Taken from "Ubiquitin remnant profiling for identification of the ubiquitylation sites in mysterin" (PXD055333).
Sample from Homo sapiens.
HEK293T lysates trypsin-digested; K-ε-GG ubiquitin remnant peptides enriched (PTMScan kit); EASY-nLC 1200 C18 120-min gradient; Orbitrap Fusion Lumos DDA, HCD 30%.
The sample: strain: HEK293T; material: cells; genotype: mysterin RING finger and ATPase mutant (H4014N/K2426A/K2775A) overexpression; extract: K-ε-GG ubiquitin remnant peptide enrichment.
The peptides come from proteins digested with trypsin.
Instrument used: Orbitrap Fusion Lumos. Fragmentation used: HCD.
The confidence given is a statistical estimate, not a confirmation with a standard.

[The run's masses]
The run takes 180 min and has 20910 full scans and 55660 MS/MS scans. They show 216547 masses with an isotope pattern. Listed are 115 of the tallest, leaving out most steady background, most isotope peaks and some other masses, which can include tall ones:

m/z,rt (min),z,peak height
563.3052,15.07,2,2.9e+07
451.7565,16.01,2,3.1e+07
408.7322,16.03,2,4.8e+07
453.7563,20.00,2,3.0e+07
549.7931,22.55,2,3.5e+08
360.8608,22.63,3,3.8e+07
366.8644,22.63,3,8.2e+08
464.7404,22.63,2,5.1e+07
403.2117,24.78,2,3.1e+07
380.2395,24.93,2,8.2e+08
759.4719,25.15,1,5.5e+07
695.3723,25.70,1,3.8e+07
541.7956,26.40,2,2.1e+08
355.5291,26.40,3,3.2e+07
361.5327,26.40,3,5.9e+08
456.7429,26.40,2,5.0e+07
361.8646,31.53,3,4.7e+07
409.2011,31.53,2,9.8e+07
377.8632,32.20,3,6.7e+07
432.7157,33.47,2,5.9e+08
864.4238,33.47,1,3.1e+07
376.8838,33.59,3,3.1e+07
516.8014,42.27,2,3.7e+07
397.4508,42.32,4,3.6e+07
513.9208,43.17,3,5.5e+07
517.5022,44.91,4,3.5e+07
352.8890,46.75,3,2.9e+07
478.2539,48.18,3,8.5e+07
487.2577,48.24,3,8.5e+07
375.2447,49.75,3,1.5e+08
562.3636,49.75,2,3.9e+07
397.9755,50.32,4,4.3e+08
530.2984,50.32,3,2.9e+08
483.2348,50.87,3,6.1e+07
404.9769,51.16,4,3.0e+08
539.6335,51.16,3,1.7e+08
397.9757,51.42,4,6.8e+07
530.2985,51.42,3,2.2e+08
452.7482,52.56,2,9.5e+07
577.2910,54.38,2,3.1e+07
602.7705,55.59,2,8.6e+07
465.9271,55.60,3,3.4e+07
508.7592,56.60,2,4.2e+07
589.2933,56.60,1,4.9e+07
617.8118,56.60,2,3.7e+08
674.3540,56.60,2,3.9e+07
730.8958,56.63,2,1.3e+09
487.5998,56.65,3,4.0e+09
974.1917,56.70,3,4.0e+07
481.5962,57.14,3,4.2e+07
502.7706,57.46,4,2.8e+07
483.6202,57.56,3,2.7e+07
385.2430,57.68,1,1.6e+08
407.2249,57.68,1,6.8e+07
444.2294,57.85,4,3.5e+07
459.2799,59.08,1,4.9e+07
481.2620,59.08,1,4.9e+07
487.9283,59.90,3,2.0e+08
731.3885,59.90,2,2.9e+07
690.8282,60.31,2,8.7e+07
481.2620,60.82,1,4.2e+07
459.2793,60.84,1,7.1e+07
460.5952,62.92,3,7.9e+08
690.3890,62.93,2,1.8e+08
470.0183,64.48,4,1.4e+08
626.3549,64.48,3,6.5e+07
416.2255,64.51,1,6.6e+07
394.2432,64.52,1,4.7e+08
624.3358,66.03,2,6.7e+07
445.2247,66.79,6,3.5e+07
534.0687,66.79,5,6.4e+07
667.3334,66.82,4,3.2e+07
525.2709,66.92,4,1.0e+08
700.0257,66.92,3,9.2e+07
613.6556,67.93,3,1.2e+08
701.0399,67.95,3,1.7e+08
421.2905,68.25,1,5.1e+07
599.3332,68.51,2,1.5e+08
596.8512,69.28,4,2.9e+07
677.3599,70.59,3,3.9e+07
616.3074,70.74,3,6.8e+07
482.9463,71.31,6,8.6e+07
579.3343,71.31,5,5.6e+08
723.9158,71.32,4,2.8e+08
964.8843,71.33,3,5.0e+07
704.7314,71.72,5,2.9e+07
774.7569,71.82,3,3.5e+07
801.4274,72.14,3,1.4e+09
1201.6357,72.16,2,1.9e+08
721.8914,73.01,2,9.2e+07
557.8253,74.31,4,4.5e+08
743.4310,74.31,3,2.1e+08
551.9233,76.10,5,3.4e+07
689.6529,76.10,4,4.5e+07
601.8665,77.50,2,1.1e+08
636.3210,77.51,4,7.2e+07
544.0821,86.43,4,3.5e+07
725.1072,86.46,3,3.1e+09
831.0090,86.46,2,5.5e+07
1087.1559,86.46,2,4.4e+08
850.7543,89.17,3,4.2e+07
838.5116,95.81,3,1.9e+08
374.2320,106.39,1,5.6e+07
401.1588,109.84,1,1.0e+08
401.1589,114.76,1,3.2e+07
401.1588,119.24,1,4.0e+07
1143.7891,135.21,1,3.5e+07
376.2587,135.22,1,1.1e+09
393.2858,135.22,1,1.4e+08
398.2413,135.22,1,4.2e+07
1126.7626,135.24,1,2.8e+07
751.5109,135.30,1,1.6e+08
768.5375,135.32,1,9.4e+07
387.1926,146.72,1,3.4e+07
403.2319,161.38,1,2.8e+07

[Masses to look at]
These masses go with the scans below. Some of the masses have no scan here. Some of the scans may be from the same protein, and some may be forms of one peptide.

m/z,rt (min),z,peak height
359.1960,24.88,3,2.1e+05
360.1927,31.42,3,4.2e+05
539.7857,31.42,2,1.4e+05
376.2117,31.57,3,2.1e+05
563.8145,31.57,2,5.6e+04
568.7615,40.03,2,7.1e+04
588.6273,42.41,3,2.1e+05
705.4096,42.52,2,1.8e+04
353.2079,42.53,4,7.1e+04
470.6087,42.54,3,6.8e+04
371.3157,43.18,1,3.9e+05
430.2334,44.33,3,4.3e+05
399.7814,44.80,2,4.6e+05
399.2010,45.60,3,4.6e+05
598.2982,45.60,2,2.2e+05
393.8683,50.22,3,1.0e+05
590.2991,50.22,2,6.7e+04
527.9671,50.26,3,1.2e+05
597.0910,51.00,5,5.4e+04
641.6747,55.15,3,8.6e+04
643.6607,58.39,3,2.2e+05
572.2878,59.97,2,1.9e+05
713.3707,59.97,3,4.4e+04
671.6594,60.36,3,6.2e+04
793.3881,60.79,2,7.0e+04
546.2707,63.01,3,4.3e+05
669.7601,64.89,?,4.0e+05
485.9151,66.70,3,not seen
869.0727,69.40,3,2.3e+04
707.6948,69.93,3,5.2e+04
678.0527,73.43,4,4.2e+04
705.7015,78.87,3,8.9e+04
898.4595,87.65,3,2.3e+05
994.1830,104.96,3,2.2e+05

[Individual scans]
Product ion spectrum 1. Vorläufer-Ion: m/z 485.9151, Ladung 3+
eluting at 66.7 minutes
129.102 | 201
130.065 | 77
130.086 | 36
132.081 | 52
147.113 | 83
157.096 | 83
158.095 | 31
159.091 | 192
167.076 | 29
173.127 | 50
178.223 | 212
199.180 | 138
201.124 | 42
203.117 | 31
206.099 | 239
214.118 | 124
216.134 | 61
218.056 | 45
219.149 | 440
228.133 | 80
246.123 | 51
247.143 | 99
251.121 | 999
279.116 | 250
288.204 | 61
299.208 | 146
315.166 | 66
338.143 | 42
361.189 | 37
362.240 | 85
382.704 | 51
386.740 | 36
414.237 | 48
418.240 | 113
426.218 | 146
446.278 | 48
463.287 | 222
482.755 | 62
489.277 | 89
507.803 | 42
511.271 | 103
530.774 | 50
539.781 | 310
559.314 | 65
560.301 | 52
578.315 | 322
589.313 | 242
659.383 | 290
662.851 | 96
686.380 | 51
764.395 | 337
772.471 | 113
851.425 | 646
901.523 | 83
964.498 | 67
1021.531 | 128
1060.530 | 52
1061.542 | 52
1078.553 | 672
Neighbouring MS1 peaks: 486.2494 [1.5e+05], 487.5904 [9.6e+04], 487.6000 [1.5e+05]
Assignment: MFVGGLSWDTSKK (secure)
From: Heterogeneous nuclear ribonucleoprotein A/B (HNRNPAB, Q99729)
Fragment assignments: 147.113 y1, 362.240 y3, 463.287 y4, 578.315 y5, 764.395 y6, 382.704 y6^2+, 851.425 y7, 426.218 y7^2+, 482.755 y8^2+, 1021.531 y9, 511.271 y9^2+, 1078.553 y10, 539.781 y10^2+, 589.313 y11^2+, 662.851 y12^2+, 279.116 b2, 129.102 y1-18, 130.086 y1-17, 560.301 y5-18, 1060.530 y10-18, 530.774 y10-18^2+, 251.121 a2, 157.096 int(VG), 173.127 int(LS-28), 201.124 int(LS), 214.118 int(VGG), 216.134 int(SK), 219.149 int(FV-28), 228.133 int(GGL), 247.143 int(FV), 315.166 int(GGLS), 361.189 int(FVGG), 159.091 imm W, 1061.542 y10-18 M+1

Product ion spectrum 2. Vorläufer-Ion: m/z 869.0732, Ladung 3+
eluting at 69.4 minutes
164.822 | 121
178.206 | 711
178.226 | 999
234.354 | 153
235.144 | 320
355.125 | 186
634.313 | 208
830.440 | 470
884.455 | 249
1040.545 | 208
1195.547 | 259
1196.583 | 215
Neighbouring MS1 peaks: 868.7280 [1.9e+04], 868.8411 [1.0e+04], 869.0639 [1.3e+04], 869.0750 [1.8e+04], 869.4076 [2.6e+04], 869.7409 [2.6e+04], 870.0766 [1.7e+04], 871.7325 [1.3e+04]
Assignment: VYTVEK(gg)ADNFEYSDPVDGSISR (uncertain)
From: Phosphoglucomutase-1 (PGM1, P36871), if the peptide is right
Fragment assignments: 634.313 y6, 830.440 y8, 1195.547 y11, 235.144 a2

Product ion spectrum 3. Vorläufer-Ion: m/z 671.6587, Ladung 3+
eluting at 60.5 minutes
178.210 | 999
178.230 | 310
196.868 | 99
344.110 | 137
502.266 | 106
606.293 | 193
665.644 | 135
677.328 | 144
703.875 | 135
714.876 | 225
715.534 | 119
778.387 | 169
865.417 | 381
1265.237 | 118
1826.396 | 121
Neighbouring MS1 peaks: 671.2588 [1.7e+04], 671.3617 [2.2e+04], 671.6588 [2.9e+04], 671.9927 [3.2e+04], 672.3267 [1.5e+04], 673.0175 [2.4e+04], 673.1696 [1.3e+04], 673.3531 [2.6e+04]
Assignment: QVFDSK(gg)ESLSTAAEC(cam)VK (probable)
From: Exocyst complex component 8 (EXOC8, Q8IYI6)
Fragment assignments: 606.293 y5, 677.328 y6, 778.387 y7, 865.417 y8, 665.644 prec-18^3+

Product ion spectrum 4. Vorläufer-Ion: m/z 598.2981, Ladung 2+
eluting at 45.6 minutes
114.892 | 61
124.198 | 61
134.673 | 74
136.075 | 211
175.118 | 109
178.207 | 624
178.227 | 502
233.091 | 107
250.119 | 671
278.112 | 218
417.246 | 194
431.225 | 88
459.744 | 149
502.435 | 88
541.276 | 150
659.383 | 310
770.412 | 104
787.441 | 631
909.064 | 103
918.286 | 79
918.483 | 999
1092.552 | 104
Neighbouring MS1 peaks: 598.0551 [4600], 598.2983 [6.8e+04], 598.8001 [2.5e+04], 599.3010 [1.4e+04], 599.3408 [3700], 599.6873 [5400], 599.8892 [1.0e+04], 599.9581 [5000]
Assignment: NYMQK(gg)LER (secure)
From: Myeloid leukemia factor 1 (MLF1, P58340)
Fragment assignments: 175.118 y1, 417.246 y3, 659.383 y4, 787.441 y5, 918.483 y6, 459.744 y6^2+, 541.276 y7^2+, 278.112 b2, 770.412 y5-17, 250.119 a2, 136.075 imm Y

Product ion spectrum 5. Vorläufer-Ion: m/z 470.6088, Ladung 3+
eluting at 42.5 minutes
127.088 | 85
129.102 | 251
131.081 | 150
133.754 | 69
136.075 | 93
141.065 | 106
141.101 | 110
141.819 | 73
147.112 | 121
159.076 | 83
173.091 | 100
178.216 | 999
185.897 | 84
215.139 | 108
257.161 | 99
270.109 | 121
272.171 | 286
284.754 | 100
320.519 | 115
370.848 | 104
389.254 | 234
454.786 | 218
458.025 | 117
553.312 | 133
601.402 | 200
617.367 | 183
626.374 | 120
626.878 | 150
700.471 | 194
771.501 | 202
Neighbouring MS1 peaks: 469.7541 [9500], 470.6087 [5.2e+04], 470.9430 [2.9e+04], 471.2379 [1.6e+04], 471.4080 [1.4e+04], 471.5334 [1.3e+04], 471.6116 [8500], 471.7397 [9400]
Assignment: GTEITHAVVIK(gg)K (secure)
From: Eukaryotic translation initiation factor 3 subunit C-like protein (EIF3CL, B5ME19) (or a close relative)
Fragment assignments: 147.112 y1, 389.254 y2, 601.402 y4, 700.471 y5, 771.501 y6, 454.786 y7^2+, 626.374 y10^2+, 159.076 b2, 129.102 y1-18, 617.367 y10-18^2+, 141.065 b2-18, 270.109 b3-18, 131.081 a2, 626.878 y10^2+ M+1

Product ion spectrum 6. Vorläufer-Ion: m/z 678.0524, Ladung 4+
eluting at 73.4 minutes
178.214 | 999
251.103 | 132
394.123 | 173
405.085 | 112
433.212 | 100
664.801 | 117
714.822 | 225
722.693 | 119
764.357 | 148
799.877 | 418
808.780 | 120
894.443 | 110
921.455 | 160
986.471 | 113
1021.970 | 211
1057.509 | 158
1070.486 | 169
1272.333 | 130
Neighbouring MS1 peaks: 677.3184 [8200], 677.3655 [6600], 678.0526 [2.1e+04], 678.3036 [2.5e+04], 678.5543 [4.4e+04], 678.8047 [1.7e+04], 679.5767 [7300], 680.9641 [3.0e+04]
Assignment: YDDMAAAMK(gg)AVTEQGHELSNEER (probable)
From: 14-3-3 protein beta/alpha (YWHAB, P31946)
Fragment assignments: 433.212 y3, 1070.486 y9, 714.822 y12^2+, 764.357 y13^2+, 799.877 y14^2+, 986.471 y16^2+, 1021.970 y17^2+, 1057.509 y18^2+, 394.123 b3, 251.103 a2

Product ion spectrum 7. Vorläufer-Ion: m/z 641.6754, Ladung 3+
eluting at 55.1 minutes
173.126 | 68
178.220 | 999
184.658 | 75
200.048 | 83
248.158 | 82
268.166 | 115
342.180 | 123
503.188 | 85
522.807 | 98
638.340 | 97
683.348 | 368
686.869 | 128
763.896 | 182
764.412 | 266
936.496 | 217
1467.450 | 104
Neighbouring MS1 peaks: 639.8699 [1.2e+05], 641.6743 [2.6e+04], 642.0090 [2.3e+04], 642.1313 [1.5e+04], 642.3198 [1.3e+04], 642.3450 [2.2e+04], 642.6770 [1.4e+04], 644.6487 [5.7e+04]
Assignment: GPLEPGPPK(gg)PGVPQEPGR (probable)
From: RanBP-type and C3HC4-type zinc finger-containing protein 1 (RBCK1, Q9BYM8)
Fragment assignments: 683.348 y6, 342.180 y6^2+, 936.496 y9, 638.340 y11^2+, 686.869 y12^2+, 763.896 y14^2+, 268.166 b3, 764.412 y7-18

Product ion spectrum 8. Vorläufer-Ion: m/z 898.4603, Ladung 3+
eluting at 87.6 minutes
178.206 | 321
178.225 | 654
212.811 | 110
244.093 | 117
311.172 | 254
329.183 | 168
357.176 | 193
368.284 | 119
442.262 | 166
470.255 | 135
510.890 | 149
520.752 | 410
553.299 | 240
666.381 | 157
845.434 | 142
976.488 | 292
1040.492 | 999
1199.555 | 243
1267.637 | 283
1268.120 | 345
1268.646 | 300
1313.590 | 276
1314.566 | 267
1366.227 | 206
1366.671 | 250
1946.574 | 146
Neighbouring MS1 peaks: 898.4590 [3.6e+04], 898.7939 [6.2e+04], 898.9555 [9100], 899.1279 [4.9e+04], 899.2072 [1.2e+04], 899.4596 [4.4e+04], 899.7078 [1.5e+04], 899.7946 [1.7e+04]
Assignment: EGGLLTLAGAK(gg)AALDGTPGM(ox)IGYGMAK (outside chance); else EGGLLTLAGAK(gg)AALDGTPGMIGYGM(ox)AK (outside chance)
The peaks do not settle the modification site.
From: Dihydropteridine reductase (QDPR, P09417), if the peptide is right
Fragment assignments (first sequence): 1040.492 y10, 520.752 y10^2+, 1313.590 y13, 244.093 b3, 357.176 b4, 470.255 b5, 976.488 y10-64, 553.299 b6-18, 666.381 b7-18, 329.183 a4

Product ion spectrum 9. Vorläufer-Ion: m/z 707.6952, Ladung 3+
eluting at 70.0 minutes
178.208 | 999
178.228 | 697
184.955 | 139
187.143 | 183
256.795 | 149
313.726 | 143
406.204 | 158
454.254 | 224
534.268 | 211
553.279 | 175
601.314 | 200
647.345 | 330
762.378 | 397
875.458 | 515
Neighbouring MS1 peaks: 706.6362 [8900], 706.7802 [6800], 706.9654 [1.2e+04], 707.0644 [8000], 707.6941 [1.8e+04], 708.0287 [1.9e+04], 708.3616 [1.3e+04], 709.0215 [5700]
Assignment: (pyro)-QGLTK(gg)DAHNALLDIQSSGR (probable)
From: Eukaryotic translation initiation factor 3 subunit C-like protein (EIF3CL, B5ME19) (or a close relative)
Fragment assignments: 406.204 y4, 534.268 y5, 647.345 y6, 762.378 y7, 875.458 y8

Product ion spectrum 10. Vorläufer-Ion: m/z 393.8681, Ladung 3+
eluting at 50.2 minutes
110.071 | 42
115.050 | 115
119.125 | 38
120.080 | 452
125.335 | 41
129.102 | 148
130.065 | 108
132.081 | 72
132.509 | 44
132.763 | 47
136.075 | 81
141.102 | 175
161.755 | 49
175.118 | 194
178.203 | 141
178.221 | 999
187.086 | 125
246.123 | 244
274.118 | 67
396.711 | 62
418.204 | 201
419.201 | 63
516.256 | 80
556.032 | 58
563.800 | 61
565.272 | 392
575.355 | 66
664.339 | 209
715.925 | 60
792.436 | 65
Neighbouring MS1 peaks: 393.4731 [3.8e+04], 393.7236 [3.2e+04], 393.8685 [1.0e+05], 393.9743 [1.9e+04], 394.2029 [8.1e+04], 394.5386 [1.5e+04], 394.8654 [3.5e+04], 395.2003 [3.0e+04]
Assignment: SWK(gg)VFNER (secure)
From: Protein MIX23 (MIX23, Q4VC31)
Fragment assignments: 175.118 y1, 418.204 y3, 565.272 y4, 664.339 y5, 274.118 b2, 516.256 b3, 246.123 a2, 120.080 imm F

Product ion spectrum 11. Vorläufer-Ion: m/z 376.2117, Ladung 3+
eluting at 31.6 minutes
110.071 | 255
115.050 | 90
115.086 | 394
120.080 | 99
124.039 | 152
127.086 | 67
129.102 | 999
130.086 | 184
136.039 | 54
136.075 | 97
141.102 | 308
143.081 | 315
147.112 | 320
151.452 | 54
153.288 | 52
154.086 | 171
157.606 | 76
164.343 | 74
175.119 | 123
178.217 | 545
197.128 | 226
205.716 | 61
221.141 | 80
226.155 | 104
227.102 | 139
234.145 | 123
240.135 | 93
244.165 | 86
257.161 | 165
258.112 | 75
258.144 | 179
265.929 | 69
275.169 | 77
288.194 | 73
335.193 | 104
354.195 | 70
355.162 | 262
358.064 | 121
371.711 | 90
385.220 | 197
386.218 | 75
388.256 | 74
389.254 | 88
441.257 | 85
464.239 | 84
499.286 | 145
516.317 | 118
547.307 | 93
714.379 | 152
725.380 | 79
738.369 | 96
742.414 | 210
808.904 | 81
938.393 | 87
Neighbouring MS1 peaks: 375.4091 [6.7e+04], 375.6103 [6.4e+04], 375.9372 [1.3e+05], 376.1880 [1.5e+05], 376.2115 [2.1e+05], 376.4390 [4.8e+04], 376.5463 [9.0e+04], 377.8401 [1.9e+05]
Assignment: AAK(gg)PEQIQK (secure)
From: Serine/threonine-protein kinase VRK1 (VRK1, Q99986)
Fragment assignments: 147.112 y1, 275.169 y2, 388.256 y3, 516.317 y4, 742.414 y6, 371.711 y6^2+, 143.081 b2, 385.220 b3, 129.102 y1-18, 130.086 y1-17, 257.161 y2-18, 258.144 y2-17, 499.286 y4-17, 725.380 y6-17, 115.086 a2, 355.162 int(PEQ)

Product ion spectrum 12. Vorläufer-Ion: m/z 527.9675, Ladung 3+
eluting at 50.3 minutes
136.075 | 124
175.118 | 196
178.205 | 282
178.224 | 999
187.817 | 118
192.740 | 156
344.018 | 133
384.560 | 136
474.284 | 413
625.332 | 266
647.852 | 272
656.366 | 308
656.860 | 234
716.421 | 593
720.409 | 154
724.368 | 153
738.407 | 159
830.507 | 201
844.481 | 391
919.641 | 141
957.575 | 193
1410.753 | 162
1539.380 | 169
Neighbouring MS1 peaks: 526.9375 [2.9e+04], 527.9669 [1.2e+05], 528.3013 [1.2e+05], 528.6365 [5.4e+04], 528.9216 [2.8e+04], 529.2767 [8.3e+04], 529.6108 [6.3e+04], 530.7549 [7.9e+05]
Assignment: AAKPEQIQK(gg)WIR (secure)
From: Serine/threonine-protein kinase VRK1 (VRK1, Q99986)
Fragment assignments: 175.118 y1, 474.284 y3, 716.421 y4, 844.481 y5, 957.575 y6, 656.366 y9^2+, 720.409 y10^2+, 625.332 b6, 738.407 b7, 647.852 b10^2+

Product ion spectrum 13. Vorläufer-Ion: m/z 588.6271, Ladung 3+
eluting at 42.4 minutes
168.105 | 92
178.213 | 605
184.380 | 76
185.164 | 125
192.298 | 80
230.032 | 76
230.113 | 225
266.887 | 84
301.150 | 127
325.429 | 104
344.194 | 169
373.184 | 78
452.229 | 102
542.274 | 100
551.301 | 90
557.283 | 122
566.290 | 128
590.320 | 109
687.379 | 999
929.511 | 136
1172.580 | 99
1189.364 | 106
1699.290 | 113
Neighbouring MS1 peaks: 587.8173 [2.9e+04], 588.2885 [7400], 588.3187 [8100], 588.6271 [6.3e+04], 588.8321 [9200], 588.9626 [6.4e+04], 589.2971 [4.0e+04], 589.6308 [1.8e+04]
Assignment: TQAYQDQK(gg)PGTSGLR (probable)
From: Phosphoglucomutase-1 (PGM1, P36871)
Fragment assignments: 590.320 y6, 687.379 y7, 344.194 y7^2+, 929.511 y8, 1172.580 y10, 230.113 b2, 301.150 b3

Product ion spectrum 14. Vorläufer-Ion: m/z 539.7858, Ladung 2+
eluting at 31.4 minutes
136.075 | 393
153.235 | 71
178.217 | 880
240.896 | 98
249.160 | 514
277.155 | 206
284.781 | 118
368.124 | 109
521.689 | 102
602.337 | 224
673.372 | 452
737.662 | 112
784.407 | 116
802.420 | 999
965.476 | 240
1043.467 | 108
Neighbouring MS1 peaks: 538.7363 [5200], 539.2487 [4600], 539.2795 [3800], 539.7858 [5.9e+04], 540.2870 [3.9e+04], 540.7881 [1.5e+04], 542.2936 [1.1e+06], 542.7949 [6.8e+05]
Assignment: IYEANAK(gg)R (secure)
From: Serine/threonine-protein kinase VRK1 (VRK1, Q99986)
Fragment assignments: 602.337 y4, 673.372 y5, 802.420 y6, 965.476 y7, 277.155 b2, 784.407 y6-18, 249.160 a2, 136.075 imm Y

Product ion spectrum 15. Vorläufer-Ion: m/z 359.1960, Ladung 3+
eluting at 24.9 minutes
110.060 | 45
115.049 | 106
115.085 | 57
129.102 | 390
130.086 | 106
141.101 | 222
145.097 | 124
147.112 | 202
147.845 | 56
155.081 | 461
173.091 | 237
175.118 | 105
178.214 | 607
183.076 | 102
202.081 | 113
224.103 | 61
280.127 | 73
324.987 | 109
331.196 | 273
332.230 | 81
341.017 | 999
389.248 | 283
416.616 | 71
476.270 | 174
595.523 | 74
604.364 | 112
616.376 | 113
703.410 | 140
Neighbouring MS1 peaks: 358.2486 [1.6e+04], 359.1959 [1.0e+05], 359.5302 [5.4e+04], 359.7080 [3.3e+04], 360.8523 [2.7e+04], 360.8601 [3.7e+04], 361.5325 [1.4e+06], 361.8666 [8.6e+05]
Assignment: no confident match

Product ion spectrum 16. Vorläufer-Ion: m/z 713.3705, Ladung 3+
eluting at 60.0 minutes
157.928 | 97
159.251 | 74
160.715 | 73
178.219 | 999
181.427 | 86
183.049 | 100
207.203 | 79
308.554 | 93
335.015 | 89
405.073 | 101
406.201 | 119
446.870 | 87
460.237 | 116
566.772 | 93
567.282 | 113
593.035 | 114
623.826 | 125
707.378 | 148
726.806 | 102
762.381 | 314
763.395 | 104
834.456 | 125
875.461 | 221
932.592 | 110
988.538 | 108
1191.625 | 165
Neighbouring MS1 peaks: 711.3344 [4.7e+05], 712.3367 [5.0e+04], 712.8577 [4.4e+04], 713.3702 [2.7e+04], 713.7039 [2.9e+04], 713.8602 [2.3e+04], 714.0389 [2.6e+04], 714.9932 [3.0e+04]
Against scan 9, the neutral mass is about 17.03 Da heavier. Recurring here: that scan's y4, y7 and y8.
Assignment: QGLTK(gg)DAHNALLDIQSSGR (uncertain)
From: Eukaryotic translation initiation factor 3 subunit C-like protein (EIF3CL, B5ME19) (or a close relative), if the peptide is right
Fragment assignments: 406.201 y4, 762.381 y7, 875.461 y8, 988.538 y9, 566.772 b10-18^2+, 707.378 prec-18^3+

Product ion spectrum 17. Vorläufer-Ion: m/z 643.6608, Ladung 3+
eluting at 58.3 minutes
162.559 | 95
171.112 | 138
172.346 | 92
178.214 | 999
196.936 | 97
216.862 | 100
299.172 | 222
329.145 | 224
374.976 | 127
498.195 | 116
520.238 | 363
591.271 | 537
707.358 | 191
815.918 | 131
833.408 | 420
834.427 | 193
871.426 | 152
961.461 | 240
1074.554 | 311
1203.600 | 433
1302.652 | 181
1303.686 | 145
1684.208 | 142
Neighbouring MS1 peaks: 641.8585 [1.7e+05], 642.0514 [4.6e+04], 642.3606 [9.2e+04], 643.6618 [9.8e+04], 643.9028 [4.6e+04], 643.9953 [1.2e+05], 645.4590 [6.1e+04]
Assignment: GIQEAQVELQK(gg)ASEER (secure)
From: Pyridoxal-dependent decarboxylase domain-containing protein 1 (PDXDC1, Q6P996)
Fragment assignments: 520.238 y4, 591.271 y5, 833.408 y6, 961.461 y7, 1074.554 y8, 1203.600 y9, 1302.652 y10, 815.918 y13^2+, 171.112 b2, 299.172 b3, 707.358 y11-17^2+, 871.426 y14-17^2+, 329.145 int(QEA)

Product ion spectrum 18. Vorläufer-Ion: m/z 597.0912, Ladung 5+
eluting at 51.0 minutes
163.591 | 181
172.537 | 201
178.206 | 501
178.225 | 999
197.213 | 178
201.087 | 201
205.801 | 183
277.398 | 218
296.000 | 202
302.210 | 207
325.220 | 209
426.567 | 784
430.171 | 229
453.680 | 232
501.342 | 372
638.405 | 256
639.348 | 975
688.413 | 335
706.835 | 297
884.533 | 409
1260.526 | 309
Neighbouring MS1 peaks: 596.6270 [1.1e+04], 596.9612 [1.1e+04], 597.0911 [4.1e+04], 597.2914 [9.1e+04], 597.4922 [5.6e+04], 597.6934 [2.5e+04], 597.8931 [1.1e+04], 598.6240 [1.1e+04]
Assignment: YEHANDDK(gg)SSLKSDPEGENIHAGLLK (outside chance); else YEHANDDKSSLK(gg)SDPEGENIHAGLLK (outside chance)
The peaks do not settle the modification site.
From: Pyridoxal-dependent decarboxylase domain-containing protein 1 (PDXDC1, Q6P996), if the peptide is right
Fragment assignments (first sequence): 501.342 y5, 638.405 y6, 639.348 y12^2+, 426.567 y12^3+, 430.171 b3

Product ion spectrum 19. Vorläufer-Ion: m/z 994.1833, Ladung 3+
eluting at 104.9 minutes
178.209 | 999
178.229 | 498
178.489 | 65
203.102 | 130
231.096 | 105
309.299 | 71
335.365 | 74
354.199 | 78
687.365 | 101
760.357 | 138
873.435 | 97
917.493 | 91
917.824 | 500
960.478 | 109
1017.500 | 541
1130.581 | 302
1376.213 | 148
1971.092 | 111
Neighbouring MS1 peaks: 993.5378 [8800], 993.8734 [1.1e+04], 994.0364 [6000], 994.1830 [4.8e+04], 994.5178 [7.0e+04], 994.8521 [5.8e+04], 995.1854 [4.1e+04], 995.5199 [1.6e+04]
Assignment: TEPTAQQNLALQLAEK(gg)LGSLVENNER (uncertain)
From: Eukaryotic translation initiation factor 3 subunit C-like protein (EIF3CL, B5ME19) (or a close relative), if the peptide is right
Fragment assignments: 760.357 y6, 873.435 y7, 960.478 y8, 1017.500 y9, 1130.581 y10, 231.096 b2, 203.102 a2

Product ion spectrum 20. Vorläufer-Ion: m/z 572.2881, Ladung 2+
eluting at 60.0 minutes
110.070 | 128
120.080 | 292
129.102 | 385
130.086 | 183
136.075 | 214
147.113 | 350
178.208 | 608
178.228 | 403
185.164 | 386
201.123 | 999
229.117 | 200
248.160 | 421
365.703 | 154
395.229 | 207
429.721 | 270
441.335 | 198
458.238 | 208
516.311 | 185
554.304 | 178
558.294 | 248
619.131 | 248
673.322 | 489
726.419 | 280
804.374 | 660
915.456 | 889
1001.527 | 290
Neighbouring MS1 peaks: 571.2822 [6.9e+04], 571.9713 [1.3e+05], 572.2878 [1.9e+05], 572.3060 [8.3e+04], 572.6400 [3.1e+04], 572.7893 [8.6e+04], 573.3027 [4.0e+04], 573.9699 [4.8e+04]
Assignment: DLK(gg)DYFTK (secure)
From: Heterogeneous nuclear ribonucleoprotein A/B (HNRNPAB, Q99729)
Fragment assignments: 147.113 y1, 248.160 y2, 395.229 y3, 558.294 y4, 673.322 y5, 915.456 y6, 458.238 y6^2+, 229.117 b2, 129.102 y1-18, 130.086 y1-17, 201.123 a2, 120.080 imm F, 136.075 imm Y

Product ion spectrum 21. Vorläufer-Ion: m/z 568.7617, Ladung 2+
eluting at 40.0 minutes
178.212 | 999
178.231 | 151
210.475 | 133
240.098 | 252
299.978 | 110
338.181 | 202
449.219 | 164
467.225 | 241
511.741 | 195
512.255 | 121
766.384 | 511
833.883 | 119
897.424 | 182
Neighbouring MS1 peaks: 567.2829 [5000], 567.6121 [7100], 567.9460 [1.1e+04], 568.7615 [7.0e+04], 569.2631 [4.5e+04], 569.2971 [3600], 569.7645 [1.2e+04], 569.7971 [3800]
Assignment: (pyro)-QQMGK(gg)EYR (secure)
From: 14-3-3 protein beta/alpha (YWHAB, P31946)
Fragment assignments: 338.181 y2, 467.225 y3, 766.384 y5, 897.424 y6, 449.219 y6^2+, 240.098 b2

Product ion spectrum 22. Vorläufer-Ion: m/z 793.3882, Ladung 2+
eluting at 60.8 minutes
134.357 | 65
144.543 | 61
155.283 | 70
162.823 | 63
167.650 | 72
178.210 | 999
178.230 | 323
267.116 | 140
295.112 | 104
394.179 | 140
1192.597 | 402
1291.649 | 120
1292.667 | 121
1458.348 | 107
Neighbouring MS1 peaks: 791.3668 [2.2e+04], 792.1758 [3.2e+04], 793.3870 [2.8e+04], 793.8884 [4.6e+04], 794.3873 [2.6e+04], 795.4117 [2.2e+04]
Assignment: M(ox)FVGGLSWDTSK(gg)K (uncertain)
From: Heterogeneous nuclear ribonucleoprotein A/B (HNRNPAB, Q99729), if the peptide is right
Fragment assignments: 1192.597 y10, 1291.649 y11, 295.112 b2, 394.179 b3, 267.116 a2

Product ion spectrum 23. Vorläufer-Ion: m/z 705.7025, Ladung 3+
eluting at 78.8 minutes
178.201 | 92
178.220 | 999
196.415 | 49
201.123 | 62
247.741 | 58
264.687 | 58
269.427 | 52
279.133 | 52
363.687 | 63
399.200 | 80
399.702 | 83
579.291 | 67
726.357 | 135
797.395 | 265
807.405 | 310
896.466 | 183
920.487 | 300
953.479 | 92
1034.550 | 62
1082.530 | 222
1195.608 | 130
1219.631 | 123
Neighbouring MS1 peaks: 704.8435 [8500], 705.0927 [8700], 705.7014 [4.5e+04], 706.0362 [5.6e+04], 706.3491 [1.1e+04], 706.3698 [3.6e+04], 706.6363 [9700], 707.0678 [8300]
Assignment: HLAEQFAVGEIITDMAK(gg)K (probable)
From: Serine/threonine-protein kinase VRK1 (VRK1, Q99986)
Fragment assignments: 807.405 y6, 920.487 y7, 1219.631 y10, 579.291 b5, 726.357 b6, 363.687 b6^2+, 797.395 b7, 399.200 b7^2+, 896.466 b8, 953.479 b9, 1082.530 b10, 1195.608 b11

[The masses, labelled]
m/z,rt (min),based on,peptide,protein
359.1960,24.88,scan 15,unassigned,-
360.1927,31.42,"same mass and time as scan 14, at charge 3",IYEANAK(gg)R,VRK1
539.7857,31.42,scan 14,IYEANAK(gg)R,VRK1
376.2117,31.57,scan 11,AAK(gg)PEQIQK,VRK1
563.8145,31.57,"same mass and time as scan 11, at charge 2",AAK(gg)PEQIQK,VRK1
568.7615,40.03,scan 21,(pyro)-QQMGK(gg)EYR,YWHAB
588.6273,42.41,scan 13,TQAYQDQK(gg)PGTSGLR,PGM1
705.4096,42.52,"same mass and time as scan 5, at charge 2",GTEITHAVVIK(gg)K,EIF3CL (or a close relative)
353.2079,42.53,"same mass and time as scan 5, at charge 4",GTEITHAVVIK(gg)K,EIF3CL (or a close relative)
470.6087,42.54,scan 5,GTEITHAVVIK(gg)K,EIF3CL (or a close relative)
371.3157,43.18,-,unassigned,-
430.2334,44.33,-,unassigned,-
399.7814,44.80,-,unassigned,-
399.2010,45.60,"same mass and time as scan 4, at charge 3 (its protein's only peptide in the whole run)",NYMQK(gg)LER,MLF1 (rests on one peptide)
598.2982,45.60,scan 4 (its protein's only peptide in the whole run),NYMQK(gg)LER,MLF1 (rests on one peptide)
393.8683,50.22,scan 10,SWK(gg)VFNER,MIX23
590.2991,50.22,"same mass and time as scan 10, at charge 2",SWK(gg)VFNER,MIX23
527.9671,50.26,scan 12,AAKPEQIQK(gg)WIR,VRK1
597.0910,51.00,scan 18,YEHANDDK(gg)SSLKSDPEGENIHAGLLK (only a guess),"PDXDC1, if the peptide is right"
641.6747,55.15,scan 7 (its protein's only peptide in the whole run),GPLEPGPPK(gg)PGVPQEPGR,RBCK1 (rests on one peptide)
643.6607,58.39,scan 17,GIQEAQVELQK(gg)ASEER,PDXDC1
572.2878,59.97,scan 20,DLK(gg)DYFTK,HNRNPAB
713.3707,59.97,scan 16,QGLTK(gg)DAHNALLDIQSSGR (uncertain),"EIF3CL (or a close relative), if the peptide is right"
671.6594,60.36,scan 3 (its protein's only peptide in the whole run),QVFDSK(gg)ESLSTAAEC(cam)VK,EXOC8 (rests on one peptide)
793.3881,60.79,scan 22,M(ox)FVGGLSWDTSK(gg)K (uncertain),"HNRNPAB, if the peptide is right"
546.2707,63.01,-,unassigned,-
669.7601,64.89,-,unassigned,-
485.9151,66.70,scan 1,MFVGGLSWDTSKK,HNRNPAB
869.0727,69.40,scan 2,VYTVEK(gg)ADNFEYSDPVDGSISR (uncertain),"PGM1, if the peptide is right"
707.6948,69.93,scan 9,(pyro)-QGLTK(gg)DAHNALLDIQSSGR,EIF3CL (or a close relative)
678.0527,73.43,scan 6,YDDMAAAMK(gg)AVTEQGHELSNEER,YWHAB
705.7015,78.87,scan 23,HLAEQFAVGEIITDMAK(gg)K,VRK1
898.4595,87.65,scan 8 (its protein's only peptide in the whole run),EGGLLTLAGAK(gg)AALDGTPGM(ox)IGYGMAK (only a guess),"QDPR, if the peptide is right (rests on one peptide)"
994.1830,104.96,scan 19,TEPTAQQNLALQLAEK(gg)LGSLVENNER (uncertain),"EIF3CL (or a close relative), if the peptide is right"

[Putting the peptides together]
- Scans 1 and 20: 2 peptides of Heterogeneous nuclear ribonucleoprotein A/B (HNRNPAB, Q99729). These scans cover residues 71-91 of its 332 residues. Scan 22 may belong here too.
- Scans 5 and 9: 2 peptides of Eukaryotic translation initiation factor 3 subunit C-like protein (EIF3CL, B5ME19). These scans cover residues 322-333 and 624-642 of its 914 residues. Each could also come from a close relative. Scans 16 and 19 may belong here too.
- Scans 6 and 21: 2 peptides of 14-3-3 protein beta/alpha (YWHAB, P31946). These scans cover residues 21-43 and 78-85 of its 246 residues.
- Scans 11, 12, 14 and 23: 4 peptides of Serine/threonine-protein kinase VRK1 (VRK1, Q99986). These scans cover residues 18-35, 90-101 and 141-148 of its 396 residues.